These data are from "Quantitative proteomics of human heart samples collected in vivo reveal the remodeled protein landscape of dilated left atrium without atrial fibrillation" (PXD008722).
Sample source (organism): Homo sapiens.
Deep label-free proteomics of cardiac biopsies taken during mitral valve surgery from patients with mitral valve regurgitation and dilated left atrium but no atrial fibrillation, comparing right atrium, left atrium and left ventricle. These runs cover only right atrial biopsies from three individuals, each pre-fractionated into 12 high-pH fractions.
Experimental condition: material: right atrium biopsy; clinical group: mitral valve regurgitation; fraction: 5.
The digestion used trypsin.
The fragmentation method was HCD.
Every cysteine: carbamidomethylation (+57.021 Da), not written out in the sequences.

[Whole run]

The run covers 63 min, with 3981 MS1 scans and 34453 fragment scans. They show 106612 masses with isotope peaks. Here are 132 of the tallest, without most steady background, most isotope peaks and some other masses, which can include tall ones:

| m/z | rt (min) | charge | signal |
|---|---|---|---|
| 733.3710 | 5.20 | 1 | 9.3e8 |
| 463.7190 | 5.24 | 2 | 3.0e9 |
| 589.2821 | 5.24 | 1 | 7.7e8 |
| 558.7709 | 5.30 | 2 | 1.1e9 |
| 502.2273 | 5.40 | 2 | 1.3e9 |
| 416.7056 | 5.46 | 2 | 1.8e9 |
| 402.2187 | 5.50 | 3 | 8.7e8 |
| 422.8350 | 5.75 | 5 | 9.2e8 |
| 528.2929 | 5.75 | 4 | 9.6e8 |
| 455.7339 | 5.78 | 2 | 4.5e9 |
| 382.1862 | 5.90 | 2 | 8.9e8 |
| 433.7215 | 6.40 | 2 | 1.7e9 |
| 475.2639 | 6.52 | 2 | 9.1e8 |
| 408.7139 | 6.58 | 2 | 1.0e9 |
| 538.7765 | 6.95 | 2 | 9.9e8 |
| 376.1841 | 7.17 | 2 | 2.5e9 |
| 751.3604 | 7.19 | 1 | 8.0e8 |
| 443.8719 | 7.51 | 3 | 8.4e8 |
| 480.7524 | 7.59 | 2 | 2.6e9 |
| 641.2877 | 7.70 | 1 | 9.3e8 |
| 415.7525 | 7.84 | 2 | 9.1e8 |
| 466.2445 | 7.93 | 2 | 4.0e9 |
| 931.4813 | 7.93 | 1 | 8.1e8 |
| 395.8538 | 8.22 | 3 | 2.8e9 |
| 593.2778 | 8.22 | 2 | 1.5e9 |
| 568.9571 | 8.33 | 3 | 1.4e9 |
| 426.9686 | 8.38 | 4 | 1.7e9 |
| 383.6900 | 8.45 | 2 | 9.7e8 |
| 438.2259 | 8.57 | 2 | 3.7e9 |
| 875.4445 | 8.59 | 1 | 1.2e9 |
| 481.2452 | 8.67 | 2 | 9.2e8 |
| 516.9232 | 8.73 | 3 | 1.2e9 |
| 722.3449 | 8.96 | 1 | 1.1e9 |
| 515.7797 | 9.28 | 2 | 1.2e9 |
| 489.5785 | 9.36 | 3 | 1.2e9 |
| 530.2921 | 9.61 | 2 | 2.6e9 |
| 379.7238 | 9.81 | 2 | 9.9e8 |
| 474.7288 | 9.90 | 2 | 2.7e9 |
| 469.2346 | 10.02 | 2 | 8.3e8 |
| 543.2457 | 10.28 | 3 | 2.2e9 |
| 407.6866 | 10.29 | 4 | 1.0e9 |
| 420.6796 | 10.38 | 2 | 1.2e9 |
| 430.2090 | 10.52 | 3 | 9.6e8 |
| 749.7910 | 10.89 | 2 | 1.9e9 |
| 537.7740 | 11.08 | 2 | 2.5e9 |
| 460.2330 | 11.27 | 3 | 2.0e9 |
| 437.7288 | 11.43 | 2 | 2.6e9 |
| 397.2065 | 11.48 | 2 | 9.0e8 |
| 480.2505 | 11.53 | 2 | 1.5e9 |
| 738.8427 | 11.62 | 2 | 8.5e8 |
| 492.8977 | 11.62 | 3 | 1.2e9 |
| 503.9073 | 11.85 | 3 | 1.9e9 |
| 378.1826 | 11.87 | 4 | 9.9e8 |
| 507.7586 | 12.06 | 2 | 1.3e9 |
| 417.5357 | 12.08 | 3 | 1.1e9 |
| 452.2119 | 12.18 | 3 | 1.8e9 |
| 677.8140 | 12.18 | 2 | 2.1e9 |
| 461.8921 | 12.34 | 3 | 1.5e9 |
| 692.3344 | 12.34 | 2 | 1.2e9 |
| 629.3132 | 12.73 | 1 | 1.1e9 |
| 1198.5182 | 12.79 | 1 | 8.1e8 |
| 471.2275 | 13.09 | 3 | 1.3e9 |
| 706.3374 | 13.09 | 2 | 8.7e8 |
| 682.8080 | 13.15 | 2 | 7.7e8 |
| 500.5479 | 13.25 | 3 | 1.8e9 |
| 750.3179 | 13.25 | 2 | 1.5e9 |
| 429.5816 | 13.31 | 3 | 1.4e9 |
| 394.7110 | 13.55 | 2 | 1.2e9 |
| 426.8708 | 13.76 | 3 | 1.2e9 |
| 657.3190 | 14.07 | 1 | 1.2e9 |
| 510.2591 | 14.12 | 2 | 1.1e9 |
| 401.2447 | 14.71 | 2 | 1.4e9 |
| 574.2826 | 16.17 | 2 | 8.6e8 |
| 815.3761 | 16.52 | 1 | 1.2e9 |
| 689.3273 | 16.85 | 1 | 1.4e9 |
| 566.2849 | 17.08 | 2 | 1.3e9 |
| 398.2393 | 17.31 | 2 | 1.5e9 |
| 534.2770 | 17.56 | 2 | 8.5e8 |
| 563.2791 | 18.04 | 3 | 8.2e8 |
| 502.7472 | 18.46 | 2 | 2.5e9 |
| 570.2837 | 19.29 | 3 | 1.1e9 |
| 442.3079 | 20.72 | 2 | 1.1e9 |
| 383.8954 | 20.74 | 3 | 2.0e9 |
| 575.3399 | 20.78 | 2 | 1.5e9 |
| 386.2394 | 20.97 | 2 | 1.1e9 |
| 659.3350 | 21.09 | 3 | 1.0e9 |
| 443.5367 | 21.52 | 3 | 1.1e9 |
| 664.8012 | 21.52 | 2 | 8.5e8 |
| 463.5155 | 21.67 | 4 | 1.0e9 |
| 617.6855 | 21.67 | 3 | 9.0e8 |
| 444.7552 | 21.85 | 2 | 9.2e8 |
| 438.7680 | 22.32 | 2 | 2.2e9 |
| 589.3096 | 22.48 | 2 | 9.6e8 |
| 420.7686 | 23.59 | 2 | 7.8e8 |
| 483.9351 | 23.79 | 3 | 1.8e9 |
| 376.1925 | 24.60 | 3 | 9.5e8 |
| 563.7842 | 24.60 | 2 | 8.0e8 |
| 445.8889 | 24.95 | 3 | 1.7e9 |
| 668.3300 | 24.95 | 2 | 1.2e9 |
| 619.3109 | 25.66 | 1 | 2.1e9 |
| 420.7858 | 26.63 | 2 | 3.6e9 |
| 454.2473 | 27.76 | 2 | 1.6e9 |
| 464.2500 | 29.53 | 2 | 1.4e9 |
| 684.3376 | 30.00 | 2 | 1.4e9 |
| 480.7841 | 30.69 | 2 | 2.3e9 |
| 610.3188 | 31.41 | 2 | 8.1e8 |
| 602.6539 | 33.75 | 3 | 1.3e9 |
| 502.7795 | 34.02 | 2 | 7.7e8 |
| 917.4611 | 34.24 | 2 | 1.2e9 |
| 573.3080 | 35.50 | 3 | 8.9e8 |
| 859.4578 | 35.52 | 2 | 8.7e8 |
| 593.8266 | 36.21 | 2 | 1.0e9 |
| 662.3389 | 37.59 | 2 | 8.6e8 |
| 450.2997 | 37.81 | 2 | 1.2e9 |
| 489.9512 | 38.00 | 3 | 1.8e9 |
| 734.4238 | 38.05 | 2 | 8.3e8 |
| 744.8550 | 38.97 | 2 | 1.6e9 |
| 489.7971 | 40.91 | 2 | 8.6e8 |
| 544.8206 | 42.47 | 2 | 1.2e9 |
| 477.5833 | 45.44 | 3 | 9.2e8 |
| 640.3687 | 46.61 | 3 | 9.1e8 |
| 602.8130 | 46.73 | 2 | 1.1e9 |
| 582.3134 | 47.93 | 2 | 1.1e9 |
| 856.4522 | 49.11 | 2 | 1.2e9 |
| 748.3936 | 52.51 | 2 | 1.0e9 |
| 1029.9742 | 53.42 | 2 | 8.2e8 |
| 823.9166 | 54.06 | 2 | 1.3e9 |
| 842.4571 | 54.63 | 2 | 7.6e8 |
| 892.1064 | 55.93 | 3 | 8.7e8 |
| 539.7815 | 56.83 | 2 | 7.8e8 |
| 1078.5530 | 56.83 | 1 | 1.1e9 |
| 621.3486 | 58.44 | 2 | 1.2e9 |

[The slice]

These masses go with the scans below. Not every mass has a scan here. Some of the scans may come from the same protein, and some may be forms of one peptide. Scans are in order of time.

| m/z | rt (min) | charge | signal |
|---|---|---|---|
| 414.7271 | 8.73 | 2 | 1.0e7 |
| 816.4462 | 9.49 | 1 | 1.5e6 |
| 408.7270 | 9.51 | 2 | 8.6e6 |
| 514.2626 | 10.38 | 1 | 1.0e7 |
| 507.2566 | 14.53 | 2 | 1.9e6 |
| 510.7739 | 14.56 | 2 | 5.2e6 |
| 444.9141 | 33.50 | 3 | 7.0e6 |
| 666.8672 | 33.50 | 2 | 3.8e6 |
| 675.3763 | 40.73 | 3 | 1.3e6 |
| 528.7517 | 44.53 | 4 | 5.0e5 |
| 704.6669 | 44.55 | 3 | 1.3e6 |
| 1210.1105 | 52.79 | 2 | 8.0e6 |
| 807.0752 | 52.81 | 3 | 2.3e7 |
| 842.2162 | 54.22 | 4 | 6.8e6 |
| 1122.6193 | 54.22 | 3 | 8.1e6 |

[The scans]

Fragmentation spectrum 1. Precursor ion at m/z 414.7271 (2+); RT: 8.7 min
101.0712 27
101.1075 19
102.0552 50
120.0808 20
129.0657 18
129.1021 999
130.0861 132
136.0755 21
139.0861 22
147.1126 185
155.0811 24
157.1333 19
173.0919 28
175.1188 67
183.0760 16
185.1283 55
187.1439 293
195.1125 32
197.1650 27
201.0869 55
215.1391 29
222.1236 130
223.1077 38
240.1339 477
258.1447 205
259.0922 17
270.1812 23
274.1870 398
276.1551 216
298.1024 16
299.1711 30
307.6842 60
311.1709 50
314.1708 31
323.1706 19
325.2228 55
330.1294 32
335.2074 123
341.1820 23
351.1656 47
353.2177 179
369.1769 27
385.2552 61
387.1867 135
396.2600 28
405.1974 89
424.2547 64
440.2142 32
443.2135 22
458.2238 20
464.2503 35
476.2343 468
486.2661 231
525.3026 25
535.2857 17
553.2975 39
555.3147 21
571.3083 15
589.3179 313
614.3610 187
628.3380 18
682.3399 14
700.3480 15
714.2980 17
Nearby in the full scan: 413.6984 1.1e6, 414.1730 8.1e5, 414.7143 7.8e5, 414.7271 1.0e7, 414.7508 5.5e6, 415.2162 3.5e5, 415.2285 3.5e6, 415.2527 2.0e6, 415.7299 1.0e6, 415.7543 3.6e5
Ranking: {"[Gln->pyro-Glu]-QKIAEEK": "99%"}
From: Prefoldin subunit 1 (PFDN1, O60925)
Fragment matches: imm Q at 101.07, imm K at 101.11, imm E at 102.06, y(1)-H2O at 129.10, y(1)-NH3 at 130.09, y(1) at 147.11, internal-IA-CO at 157.13, internal-AE-CO at 173.09, internal-AE-H2O at 183.08, internal-IA at 185.13, internal-AE at 201.09, b(2)-H2O at 222.12, b(2)-NH3 at 223.11, b(2) at 240.13, y(2)-H2O at 258.14, internal-EE at 259.09, y(2) at 276.16, internal-IAE at 314.17, a(3) at 325.22, internal-AEE at 330.13, b(3)-H2O at 335.21, b(3) at 353.22, y(3)-H2O at 387.19, a(4) at 396.26, y(3) at 405.20, b(4) at 424.25, internal-IAEE at 443.21, y(4)-H2O at 458.22, y(4) at 476.23, a(5) at 525.30, b(5)-H2O at 535.29, b(5) at 553.30, y(5)-H2O at 571.31, y(5) at 589.32, b(6) at 682.34

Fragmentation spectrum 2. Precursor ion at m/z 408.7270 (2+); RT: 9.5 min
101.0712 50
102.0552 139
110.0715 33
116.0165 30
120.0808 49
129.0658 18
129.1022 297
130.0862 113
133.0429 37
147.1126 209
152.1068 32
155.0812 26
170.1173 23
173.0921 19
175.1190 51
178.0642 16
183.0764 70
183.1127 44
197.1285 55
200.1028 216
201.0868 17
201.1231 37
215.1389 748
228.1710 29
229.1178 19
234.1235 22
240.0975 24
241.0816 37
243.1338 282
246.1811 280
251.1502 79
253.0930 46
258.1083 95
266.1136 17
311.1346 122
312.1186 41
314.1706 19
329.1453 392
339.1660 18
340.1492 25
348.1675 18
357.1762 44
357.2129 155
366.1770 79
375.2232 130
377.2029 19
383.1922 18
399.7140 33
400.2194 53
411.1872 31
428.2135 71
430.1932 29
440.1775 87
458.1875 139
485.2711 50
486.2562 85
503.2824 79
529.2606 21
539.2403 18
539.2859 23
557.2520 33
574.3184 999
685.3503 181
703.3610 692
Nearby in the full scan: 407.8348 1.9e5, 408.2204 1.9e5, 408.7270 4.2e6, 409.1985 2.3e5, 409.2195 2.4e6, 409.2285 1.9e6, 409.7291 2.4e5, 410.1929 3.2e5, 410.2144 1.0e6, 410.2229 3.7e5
Ranking: {"LEAQEVK": "99%"}
From: F-box only protein 40 (FBXO40, Q9UH90)
Fragment matches: imm Q at 101.07, imm E at 102.06, y(1)-H2O at 129.10, y(1)-NH3 at 130.09, y(1) at 147.11, internal-EA-CO at 173.09, internal-EA-H2O at 183.08, internal-AQ at 200.10, internal-EA at 201.09, internal-EV-CO at 201.12, a(2) at 215.14, y(2)-H2O at 228.17, internal-EV at 229.12, internal-QE-H2O at 240.10, b(2) at 243.13, y(2) at 246.18, internal-QE at 258.11, internal-EAQ-H2O at 311.13, b(3) at 314.17, internal-EAQ at 329.15, internal-QEV-H2O at 339.17, internal-QEV at 357.18, y(3)-H2O at 357.21, y(3) at 375.22, internal-AQEV at 428.21, internal-EAQE at 458.19, y(4)-H2O at 485.27, y(4)-NH3 at 486.26, y(4) at 503.28, y(5) at 574.32, y(6)-H2O at 685.35, y(6) at 703.36

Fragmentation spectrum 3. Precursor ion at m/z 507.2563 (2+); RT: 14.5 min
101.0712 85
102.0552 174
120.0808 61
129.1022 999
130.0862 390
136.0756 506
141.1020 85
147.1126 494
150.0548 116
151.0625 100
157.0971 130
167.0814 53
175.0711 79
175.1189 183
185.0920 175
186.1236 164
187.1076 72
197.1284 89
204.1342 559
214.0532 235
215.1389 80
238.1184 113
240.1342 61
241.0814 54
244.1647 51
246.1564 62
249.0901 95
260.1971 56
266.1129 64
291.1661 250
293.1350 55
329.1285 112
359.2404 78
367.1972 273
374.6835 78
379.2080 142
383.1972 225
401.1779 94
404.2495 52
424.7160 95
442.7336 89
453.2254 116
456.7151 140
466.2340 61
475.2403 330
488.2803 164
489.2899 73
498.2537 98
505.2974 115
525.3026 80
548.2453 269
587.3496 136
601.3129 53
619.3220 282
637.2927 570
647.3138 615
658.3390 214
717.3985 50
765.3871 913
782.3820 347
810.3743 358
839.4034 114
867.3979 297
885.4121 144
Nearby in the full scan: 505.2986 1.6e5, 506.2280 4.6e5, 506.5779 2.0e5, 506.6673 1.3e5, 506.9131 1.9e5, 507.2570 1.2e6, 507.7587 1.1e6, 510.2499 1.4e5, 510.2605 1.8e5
Ranking: {"ERDFVYGK": "99%"}
From: F-box only protein 40 (FBXO40, Q9UH90)
Fragment matches: a(1) at 102.06, imm F at 120.08, y(1)-H2O at 129.10, y(1)-NH3 at 130.09, imm Y at 136.08, y(1) at 147.11, y(2)-H2O at 186.12, y(2)-NH3 at 187.11, y(2) at 204.13, b(4)-NH3(2+) at 266.11, y(3) at 367.20, b(3) at 401.18, y(7)(2+) at 442.73, parent-H2O(2+) at 498.25, b(4) at 548.25, a(5) at 619.32, b(5) at 647.31, a(6) at 782.38, b(6) at 810.37, a(7) at 839.40, b(7) at 867.40

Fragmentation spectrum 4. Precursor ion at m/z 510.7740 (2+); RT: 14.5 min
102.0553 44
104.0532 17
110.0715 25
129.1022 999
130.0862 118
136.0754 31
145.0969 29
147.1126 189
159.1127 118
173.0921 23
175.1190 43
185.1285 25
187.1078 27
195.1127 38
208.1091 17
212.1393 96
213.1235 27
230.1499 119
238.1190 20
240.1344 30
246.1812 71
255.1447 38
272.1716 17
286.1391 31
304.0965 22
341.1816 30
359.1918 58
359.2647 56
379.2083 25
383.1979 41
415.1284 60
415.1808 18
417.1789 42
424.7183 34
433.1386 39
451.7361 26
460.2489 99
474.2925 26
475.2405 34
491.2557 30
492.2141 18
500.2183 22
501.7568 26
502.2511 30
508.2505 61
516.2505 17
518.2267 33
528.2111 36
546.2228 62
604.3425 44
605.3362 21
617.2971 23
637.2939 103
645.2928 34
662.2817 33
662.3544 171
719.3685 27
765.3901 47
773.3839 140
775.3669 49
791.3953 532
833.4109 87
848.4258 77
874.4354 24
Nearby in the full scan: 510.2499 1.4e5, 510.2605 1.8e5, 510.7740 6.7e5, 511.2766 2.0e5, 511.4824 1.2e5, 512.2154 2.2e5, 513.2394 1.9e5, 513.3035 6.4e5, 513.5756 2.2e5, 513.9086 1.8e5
Ranking: {"TKEGMDLVK": "99%"}
From: F-box only protein 40 (FBXO40, Q9UH90)
Fragment matches: imm E at 102.06, imm M at 104.05, y(1)-H2O at 129.10, y(1)-NH3 at 130.09, y(1) at 147.11, b(2)-H2O at 212.14, b(2)-NH3 at 213.12, b(2) at 230.15, y(2) at 246.18, internal-GMD at 304.10, b(3)-H2O at 341.18, b(3) at 359.19, y(3) at 359.26, internal-GMDL at 417.18, internal-EGMD at 433.14, y(8)-NH3(2+) at 451.74, y(8)(2+) at 460.25, y(4) at 474.29, y(5) at 605.34, b(6) at 662.28, y(6) at 662.35, y(7)-H2O at 773.38, b(7) at 775.37, y(7) at 791.40, b(8) at 874.44
Likely co-fragmented peptide: SVNDLTSQR, 2+, precursor 510.26. Ions: y(1) at 175.12, b(2) at 187.11, y(4) at 491.26, y(5) at 604.34, y(6) at 719.37, y(7) at 833.41

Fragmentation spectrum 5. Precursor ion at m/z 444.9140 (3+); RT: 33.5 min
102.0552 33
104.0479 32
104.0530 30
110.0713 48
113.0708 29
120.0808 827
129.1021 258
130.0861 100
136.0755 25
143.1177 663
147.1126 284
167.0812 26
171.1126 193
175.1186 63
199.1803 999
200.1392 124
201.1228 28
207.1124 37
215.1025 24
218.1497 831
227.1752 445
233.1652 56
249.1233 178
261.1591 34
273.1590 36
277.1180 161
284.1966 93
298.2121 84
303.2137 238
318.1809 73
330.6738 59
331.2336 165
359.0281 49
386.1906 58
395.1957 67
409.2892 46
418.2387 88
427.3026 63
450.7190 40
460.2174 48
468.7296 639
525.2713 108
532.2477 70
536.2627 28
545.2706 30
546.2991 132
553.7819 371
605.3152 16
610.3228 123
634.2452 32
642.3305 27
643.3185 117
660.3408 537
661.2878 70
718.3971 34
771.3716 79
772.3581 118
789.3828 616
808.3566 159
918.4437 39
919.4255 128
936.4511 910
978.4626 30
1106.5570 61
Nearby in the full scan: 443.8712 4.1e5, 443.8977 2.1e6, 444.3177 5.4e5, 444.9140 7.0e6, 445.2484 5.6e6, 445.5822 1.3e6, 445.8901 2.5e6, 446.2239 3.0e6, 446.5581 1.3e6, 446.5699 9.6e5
Ranking: {"LLGIFENQDRK": "99%"}
From: Diphosphoinositol polyphosphate phosphohydrolase 2 (NUDT4, Q9NZJ9)
Fragment matches: imm E at 102.06, imm F at 120.08, y(1)-H2O at 129.10, y(1)-NH3 at 130.09, internal-LG-CO at 143.12, y(1) at 147.11, internal-LG at 171.11, a(2) at 199.18, b(2) at 227.18, internal-IF-CO at 233.17, internal-FE-CO at 249.12, internal-IF at 261.16, internal-FE at 277.12, b(3) at 284.20, y(2) at 303.21, internal-GIF at 318.18, y(5)(2+) at 330.67, y(6)-H2O(2+) at 386.19, y(6)(2+) at 395.20, y(3) at 418.24, y(7)-NH3(2+) at 460.22, y(7)(2+) at 468.73, y(8)(2+) at 525.27, y(9)-NH3(2+) at 545.27, y(4) at 546.30, y(9)(2+) at 553.78, y(10)(2+) at 610.32, y(5)-H2O at 642.33, y(5)-NH3 at 643.32, y(5) at 660.34, y(6)-H2O at 771.37, y(6)-NH3 at 772.36, y(6) at 789.38, y(7)-H2O at 918.44, y(7)-NH3 at 919.43, y(7) at 936.45, y(9) at 1106.56

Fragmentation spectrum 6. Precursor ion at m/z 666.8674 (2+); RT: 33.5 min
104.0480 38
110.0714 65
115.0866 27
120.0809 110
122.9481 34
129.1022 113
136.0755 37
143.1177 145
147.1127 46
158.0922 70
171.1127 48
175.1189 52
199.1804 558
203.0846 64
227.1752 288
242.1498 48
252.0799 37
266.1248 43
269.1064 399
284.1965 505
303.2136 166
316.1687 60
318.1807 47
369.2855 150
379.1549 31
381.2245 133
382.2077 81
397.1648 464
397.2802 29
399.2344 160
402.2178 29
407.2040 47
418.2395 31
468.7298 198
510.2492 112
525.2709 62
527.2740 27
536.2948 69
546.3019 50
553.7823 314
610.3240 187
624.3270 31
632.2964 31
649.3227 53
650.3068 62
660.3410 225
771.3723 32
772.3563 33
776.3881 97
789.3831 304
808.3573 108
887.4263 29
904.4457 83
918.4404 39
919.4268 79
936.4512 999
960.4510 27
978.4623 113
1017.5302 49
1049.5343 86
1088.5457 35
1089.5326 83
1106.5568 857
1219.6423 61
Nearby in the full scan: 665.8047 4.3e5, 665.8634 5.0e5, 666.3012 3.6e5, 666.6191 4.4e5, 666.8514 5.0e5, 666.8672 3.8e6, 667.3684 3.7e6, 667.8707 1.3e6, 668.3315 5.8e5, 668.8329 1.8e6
The same neutral mass as scan 5, at another charge and at about the same time. Recurring here: that scan's y(5), y(6), y(7), y(7)(2+), y(8)(2+), y(9), y(9)(2+) and y(10)(2+).
Ranking: {"LLGIFENQDRK": "99%"}
From: Diphosphoinositol polyphosphate phosphohydrolase 2 (NUDT4, Q9NZJ9)
Fragment matches: imm F at 120.08, y(1)-H2O at 129.10, internal-LG-CO at 143.12, y(1) at 147.11, internal-LG at 171.11, a(2) at 199.18, b(2) at 227.18, b(3) at 284.20, y(2) at 303.21, internal-GIF at 318.18, a(4) at 369.29, b(4) at 397.28, y(3) at 418.24, y(7)(2+) at 468.73, y(8)(2+) at 525.27, y(4) at 546.30, y(9)(2+) at 553.78, y(10)(2+) at 610.32, y(5) at 660.34, y(6)-H2O at 771.37, y(6)-NH3 at 772.36, y(6) at 789.38, y(7)-H2O at 918.44, y(7)-NH3 at 919.43, y(7) at 936.45, y(8) at 1049.53, y(9)-H2O at 1088.55, y(9)-NH3 at 1089.53, y(9) at 1106.56, y(10) at 1219.64

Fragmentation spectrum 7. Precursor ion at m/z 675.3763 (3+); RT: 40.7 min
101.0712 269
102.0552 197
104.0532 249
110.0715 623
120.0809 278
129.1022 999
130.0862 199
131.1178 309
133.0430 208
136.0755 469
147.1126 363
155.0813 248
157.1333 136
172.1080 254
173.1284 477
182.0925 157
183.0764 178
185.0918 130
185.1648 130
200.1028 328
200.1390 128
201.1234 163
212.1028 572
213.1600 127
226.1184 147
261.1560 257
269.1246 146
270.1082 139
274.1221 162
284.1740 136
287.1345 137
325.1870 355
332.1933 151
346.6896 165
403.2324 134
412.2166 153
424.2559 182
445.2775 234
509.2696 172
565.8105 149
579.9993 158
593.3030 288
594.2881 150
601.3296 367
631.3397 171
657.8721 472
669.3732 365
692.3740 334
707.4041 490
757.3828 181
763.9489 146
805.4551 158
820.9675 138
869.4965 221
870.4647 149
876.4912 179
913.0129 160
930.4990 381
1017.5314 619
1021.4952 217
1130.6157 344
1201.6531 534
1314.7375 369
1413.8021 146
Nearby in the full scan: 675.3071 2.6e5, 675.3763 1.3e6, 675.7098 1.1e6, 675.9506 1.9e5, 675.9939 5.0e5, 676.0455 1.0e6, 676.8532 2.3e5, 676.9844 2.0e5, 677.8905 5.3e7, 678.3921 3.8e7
Ranking: {"QASPNIVIALSGNKADLANK": "99%"}
From: Ras-related protein Rab-5A (RAB5A, P20339)
Fragment matches: a(1) at 101.07, y(1)-H2O at 129.10, y(1)-NH3 at 130.09, y(1) at 147.11, a(2) at 172.11, internal-LS-CO at 173.13, b(2)-H2O at 182.09, b(2)-NH3 at 183.08, internal-SP at 185.09, internal-IV-CO at 185.16, b(2) at 200.10, internal-KA at 200.14, internal-LS at 201.12, internal-PN at 212.10, internal-IV at 213.16, y(2) at 261.16, b(3)-H2O at 269.12, b(3)-NH3 at 270.11, b(3) at 287.13, internal-PNI at 325.19, y(3) at 332.19, internal-SPNI at 412.22, internal-PNIV at 424.26, y(4) at 445.28, y(10)(2+) at 509.27, y(11)(2+) at 565.81, y(17)(3+) at 580.00, b(6)-H2O at 593.30, b(6)-NH3 at 594.29, y(12)(2+) at 601.33, y(6) at 631.34, y(13)(2+) at 657.87, parent-H2O(3+) at 669.37, b(7)-H2O at 692.37, y(14)(2+) at 707.40, y(15)(2+) at 763.95, b(8)-H2O at 805.46, y(16)(2+) at 820.97, y(17)(2+) at 869.50, b(9)-H2O at 876.49, y(18)(2+) at 913.01, y(9) at 930.50, y(10) at 1017.53, y(11) at 1130.62, y(12) at 1201.65, y(13) at 1314.74, y(14) at 1413.80

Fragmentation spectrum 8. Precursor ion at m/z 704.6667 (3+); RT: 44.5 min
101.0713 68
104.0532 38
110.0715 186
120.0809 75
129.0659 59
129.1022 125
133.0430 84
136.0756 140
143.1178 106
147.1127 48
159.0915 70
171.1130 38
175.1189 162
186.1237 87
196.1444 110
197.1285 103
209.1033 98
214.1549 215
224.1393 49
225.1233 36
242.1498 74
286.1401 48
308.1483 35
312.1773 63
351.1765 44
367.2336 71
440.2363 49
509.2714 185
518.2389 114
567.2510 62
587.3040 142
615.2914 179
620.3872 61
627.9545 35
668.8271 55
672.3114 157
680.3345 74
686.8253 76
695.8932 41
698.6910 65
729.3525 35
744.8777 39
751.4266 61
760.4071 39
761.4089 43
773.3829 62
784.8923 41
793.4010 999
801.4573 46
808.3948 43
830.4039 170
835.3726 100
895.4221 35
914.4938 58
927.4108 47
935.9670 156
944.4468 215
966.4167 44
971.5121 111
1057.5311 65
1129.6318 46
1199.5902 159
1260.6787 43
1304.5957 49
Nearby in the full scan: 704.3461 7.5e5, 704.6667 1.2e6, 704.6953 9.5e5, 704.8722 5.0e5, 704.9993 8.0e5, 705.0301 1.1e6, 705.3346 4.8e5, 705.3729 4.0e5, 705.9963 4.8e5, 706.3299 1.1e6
Ranking: {"NVHTDIQSCLNGWFQHR": "99%"}
From: F-box only protein 40 (FBXO40, Q9UH90)
Fragment matches: imm Q at 101.07, imm H at 110.07, imm F at 120.08, imm C(cam) at 133.04, imm W at 159.09, y(1) at 175.12, a(2) at 186.12, y(2) at 312.18, b(3) at 351.18, y(3) at 440.24, b(5) at 567.25, y(4) at 587.30, b(6) at 680.33, y(5) at 773.38, b(7) at 808.39, y(6) at 830.40, b(8) at 895.42, y(7) at 944.45, y(8) at 1057.53, y(10) at 1304.60
Likely co-fragmented peptide: QIGIDPPRGVLMYGPPGCGK, 3+, precursor 704.70. Ions: y(1) at 147.11, b(2) at 242.15, y(5) at 518.24, y(6) at 615.29, y(7) at 672.31, y(8) at 835.37, y(9) at 966.42

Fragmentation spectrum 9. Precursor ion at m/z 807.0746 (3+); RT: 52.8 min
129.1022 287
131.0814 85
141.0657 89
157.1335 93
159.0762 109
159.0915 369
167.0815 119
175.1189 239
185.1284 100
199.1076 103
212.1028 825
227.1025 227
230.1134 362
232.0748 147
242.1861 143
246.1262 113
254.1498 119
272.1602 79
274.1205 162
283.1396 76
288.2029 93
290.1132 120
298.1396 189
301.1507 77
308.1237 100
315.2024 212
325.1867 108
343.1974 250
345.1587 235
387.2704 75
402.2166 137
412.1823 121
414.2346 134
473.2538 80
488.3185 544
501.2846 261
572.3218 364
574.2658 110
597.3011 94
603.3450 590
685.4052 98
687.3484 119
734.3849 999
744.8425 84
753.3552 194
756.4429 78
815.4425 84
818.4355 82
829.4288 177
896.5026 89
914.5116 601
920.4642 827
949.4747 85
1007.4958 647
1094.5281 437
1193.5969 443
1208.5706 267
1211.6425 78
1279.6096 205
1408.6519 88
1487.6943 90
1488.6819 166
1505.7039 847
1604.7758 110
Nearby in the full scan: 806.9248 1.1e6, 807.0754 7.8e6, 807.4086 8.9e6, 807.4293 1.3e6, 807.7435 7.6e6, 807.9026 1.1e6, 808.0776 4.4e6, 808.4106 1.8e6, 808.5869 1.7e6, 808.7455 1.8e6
Ranking: {"ASALACLKVPEANSSWMDTVIR": "99%"}
From: Dihydrolipoyllysine-residue acetyltransferase component of pyruvate dehydrogenase complex, mitochondrial (DLAT, P10515)
Fragment matches: a(2) at 131.08, b(2)-H2O at 141.07, internal-AL-CO at 157.13, b(2) at 159.08, imm W at 159.09, y(1) at 175.12, internal-AL at 185.13, internal-PE-CO at 199.11, b(3)-H2O at 212.10, internal-PE at 227.10, b(3) at 230.11, internal-AC at 232.07, internal-LK at 242.19, internal-CL-CO at 246.13, internal-SAL-H2O at 254.15, internal-SAL at 272.16, internal-CL at 274.12, y(2) at 288.20, internal-PEA at 298.14, a(4) at 315.20, b(4)-H2O at 325.19, b(4) at 343.20, internal-LAC at 345.16, y(3) at 387.27, internal-CLK at 402.22, internal-PEAN at 412.18, b(5) at 414.23, internal-ACLK at 473.25, y(4) at 488.32, internal-CLKV at 501.28, b(6) at 574.27, y(5) at 603.35, b(7) at 687.35, y(6) at 734.38, y(13)-NH3(2+) at 744.84, y(13)(2+) at 753.36, b(8) at 815.44, b(9)-H2O at 896.50, b(9) at 914.51, y(7) at 920.46, y(8) at 1007.50, y(9) at 1094.53, y(10) at 1208.57, b(12) at 1211.64, y(11) at 1279.61, y(12) at 1408.65, y(13)-H2O at 1487.69, y(13)-NH3 at 1488.68, y(13) at 1505.70, y(14) at 1604.78

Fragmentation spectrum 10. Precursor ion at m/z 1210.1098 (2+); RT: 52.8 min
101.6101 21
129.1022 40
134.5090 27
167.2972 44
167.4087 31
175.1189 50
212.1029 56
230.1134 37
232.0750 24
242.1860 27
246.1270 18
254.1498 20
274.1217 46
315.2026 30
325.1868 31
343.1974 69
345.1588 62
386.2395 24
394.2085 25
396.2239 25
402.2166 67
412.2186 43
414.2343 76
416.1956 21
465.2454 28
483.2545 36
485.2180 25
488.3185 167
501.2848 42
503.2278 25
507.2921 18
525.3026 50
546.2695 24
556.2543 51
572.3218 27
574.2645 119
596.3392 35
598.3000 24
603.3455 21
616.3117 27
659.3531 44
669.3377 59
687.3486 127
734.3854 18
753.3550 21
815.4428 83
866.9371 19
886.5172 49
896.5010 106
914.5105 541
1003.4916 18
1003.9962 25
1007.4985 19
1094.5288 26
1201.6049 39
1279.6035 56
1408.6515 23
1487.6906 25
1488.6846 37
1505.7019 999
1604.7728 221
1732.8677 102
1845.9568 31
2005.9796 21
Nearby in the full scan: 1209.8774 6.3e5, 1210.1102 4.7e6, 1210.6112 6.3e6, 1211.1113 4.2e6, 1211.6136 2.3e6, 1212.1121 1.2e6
The same neutral mass as scan 9, in a different charge state and at about the same time. The peaks in common include that scan's y(6), y(8), y(9), y(11), y(12), y(13), y(13)(2+) and y(14).
Ranking: {"ASALACLKVPEANSSWMDTVIR": "99%"}
From: Dihydrolipoyllysine-residue acetyltransferase component of pyruvate dehydrogenase complex, mitochondrial (DLAT, P10515)
Fragment matches: y(1) at 175.12, b(3)-H2O at 212.10, b(3) at 230.11, internal-AC at 232.08, internal-LK at 242.19, internal-CL-CO at 246.13, internal-CL at 274.12, a(4) at 315.20, b(4)-H2O at 325.19, b(4) at 343.20, internal-LAC at 345.16, a(5) at 386.24, b(5)-H2O at 396.22, internal-CLK at 402.22, b(5) at 414.23, internal-ALAC at 416.20, y(4) at 488.32, internal-CLKV at 501.28, a(6) at 546.27, b(6)-H2O at 556.25, b(6) at 574.26, y(5) at 603.35, a(7) at 659.35, b(7)-H2O at 669.34, b(7) at 687.35, y(6) at 734.39, y(13)(2+) at 753.36, b(8) at 815.44, y(15)(2+) at 866.94, a(9) at 886.52, b(9)-H2O at 896.50, b(9) at 914.51, y(17)(2+) at 1003.49, y(17)(2+) iso1 at 1004.00, y(8) at 1007.50, y(9) at 1094.53, parent-NH3(2+) at 1201.60, y(11) at 1279.60, y(12) at 1408.65, y(13)-H2O at 1487.69, y(13)-NH3 at 1488.68, y(13) at 1505.70, y(14) at 1604.77, y(15) at 1732.87, y(16) at 1845.96, y(17) at 2005.98

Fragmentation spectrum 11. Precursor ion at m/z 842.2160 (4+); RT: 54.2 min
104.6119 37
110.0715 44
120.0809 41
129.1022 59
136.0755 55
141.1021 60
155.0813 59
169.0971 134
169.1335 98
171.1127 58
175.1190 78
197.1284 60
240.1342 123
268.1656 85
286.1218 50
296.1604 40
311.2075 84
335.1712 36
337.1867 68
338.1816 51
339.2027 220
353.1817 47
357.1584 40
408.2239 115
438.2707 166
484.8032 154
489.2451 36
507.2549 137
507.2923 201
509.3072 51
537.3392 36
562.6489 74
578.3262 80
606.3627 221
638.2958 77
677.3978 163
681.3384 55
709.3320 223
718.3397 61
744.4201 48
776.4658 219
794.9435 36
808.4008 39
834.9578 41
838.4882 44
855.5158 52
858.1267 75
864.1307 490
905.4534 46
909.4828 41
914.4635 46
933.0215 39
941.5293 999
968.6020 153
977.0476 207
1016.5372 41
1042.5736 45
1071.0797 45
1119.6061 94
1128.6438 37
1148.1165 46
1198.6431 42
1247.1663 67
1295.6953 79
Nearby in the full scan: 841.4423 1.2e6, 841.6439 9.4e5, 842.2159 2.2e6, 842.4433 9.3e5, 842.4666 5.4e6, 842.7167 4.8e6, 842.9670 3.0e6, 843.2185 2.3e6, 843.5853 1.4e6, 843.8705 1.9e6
Ranking: {"VAPAPAAVVPPTGPGMAPVPTGVFTDIPISNIRR": "99%"}
From: Dihydrolipoyllysine-residue acetyltransferase component of pyruvate dehydrogenase complex, mitochondrial (DLAT, P10515)
Fragment matches: imm F at 120.08, internal-AP-CO at 141.10, internal-GP at 155.08, internal-AP at 169.10, internal-VP-CO at 169.13, b(2) at 171.11, y(1) at 175.12, internal-VP at 197.13, internal-APA at 240.13, b(3) at 268.17, internal-PGM at 286.12, internal-PPT at 296.16, a(4) at 311.21, internal-APAP at 337.19, b(4) at 339.20, internal-PPTG at 353.18, internal-PGMA at 357.16, internal-PAPAA at 408.22, internal-PAAVV at 438.27, y(8)(2+) at 484.80, internal-PPTGPG at 507.25, b(6) at 507.29, y(15)(3+) at 562.65, b(7) at 578.33, b(8) at 677.40, y(13)(2+) at 744.42, b(9) at 776.47, y(14)(2+) at 794.94, y(15)-NH3(2+) at 834.96, y(7)-NH3 at 838.49, y(7) at 855.52, y(25)(3+) at 864.13, y(17)-NH3(2+) at 933.02, y(17)(2+) at 941.53, y(8) at 968.60, y(18)(2+) at 977.05, y(19)(2+) at 1042.57, y(20)(2+) at 1071.08, y(21)(2+) at 1119.61, b(13) at 1128.64, y(22)(2+) at 1148.12, y(23)(2+) at 1198.64, y(24)(2+) at 1247.17, y(25)(2+) at 1295.70

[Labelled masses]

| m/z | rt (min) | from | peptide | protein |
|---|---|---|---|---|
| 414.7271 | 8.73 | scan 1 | [Gln->pyro-Glu]-QKIAEEK | PFDN1 |
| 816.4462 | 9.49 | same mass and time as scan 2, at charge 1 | LEAQEVK | FBXO40 |
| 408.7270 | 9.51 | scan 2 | LEAQEVK | FBXO40 |
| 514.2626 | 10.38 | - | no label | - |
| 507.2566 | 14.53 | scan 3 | ERDFVYGK | FBXO40 |
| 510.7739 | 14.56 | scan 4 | TKEGMDLVK | FBXO40 |
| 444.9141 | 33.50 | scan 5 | LLGIFENQDRK | NUDT4 |
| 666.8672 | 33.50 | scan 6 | LLGIFENQDRK | NUDT4 |
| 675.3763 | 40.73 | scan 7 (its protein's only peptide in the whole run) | QASPNIVIALSGNKADLANK | RAB5A (rests on one peptide) |
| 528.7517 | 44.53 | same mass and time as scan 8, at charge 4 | NVHTDIQSCLNGWFQHR | FBXO40 |
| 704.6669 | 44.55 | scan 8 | NVHTDIQSCLNGWFQHR | FBXO40 |
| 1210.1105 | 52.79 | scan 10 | ASALACLKVPEANSSWMDTVIR | DLAT |
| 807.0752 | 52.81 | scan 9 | ASALACLKVPEANSSWMDTVIR | DLAT |
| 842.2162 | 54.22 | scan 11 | VAPAPAAVVPPTGPGMAPVPTGVFTDIPISNIRR | DLAT |
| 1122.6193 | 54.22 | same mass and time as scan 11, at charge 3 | VAPAPAAVVPPTGPGMAPVPTGVFTDIPISNIRR | DLAT |

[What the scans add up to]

- Scans 2, 3, 4 and 8: 4 peptides of F-box only protein 40 (FBXO40, Q9UH90). These scans cover residues 206-214, 331-345 and 494-510 of its 709 residues.
- Scans 9, 10 and 11: 2 peptides of Dihydrolipoyllysine-residue acetyltransferase component of pyruvate dehydrogenase complex, mitochondrial (DLAT, P10515). These scans cover residues 397-430 and 483-504 of its 647 residues.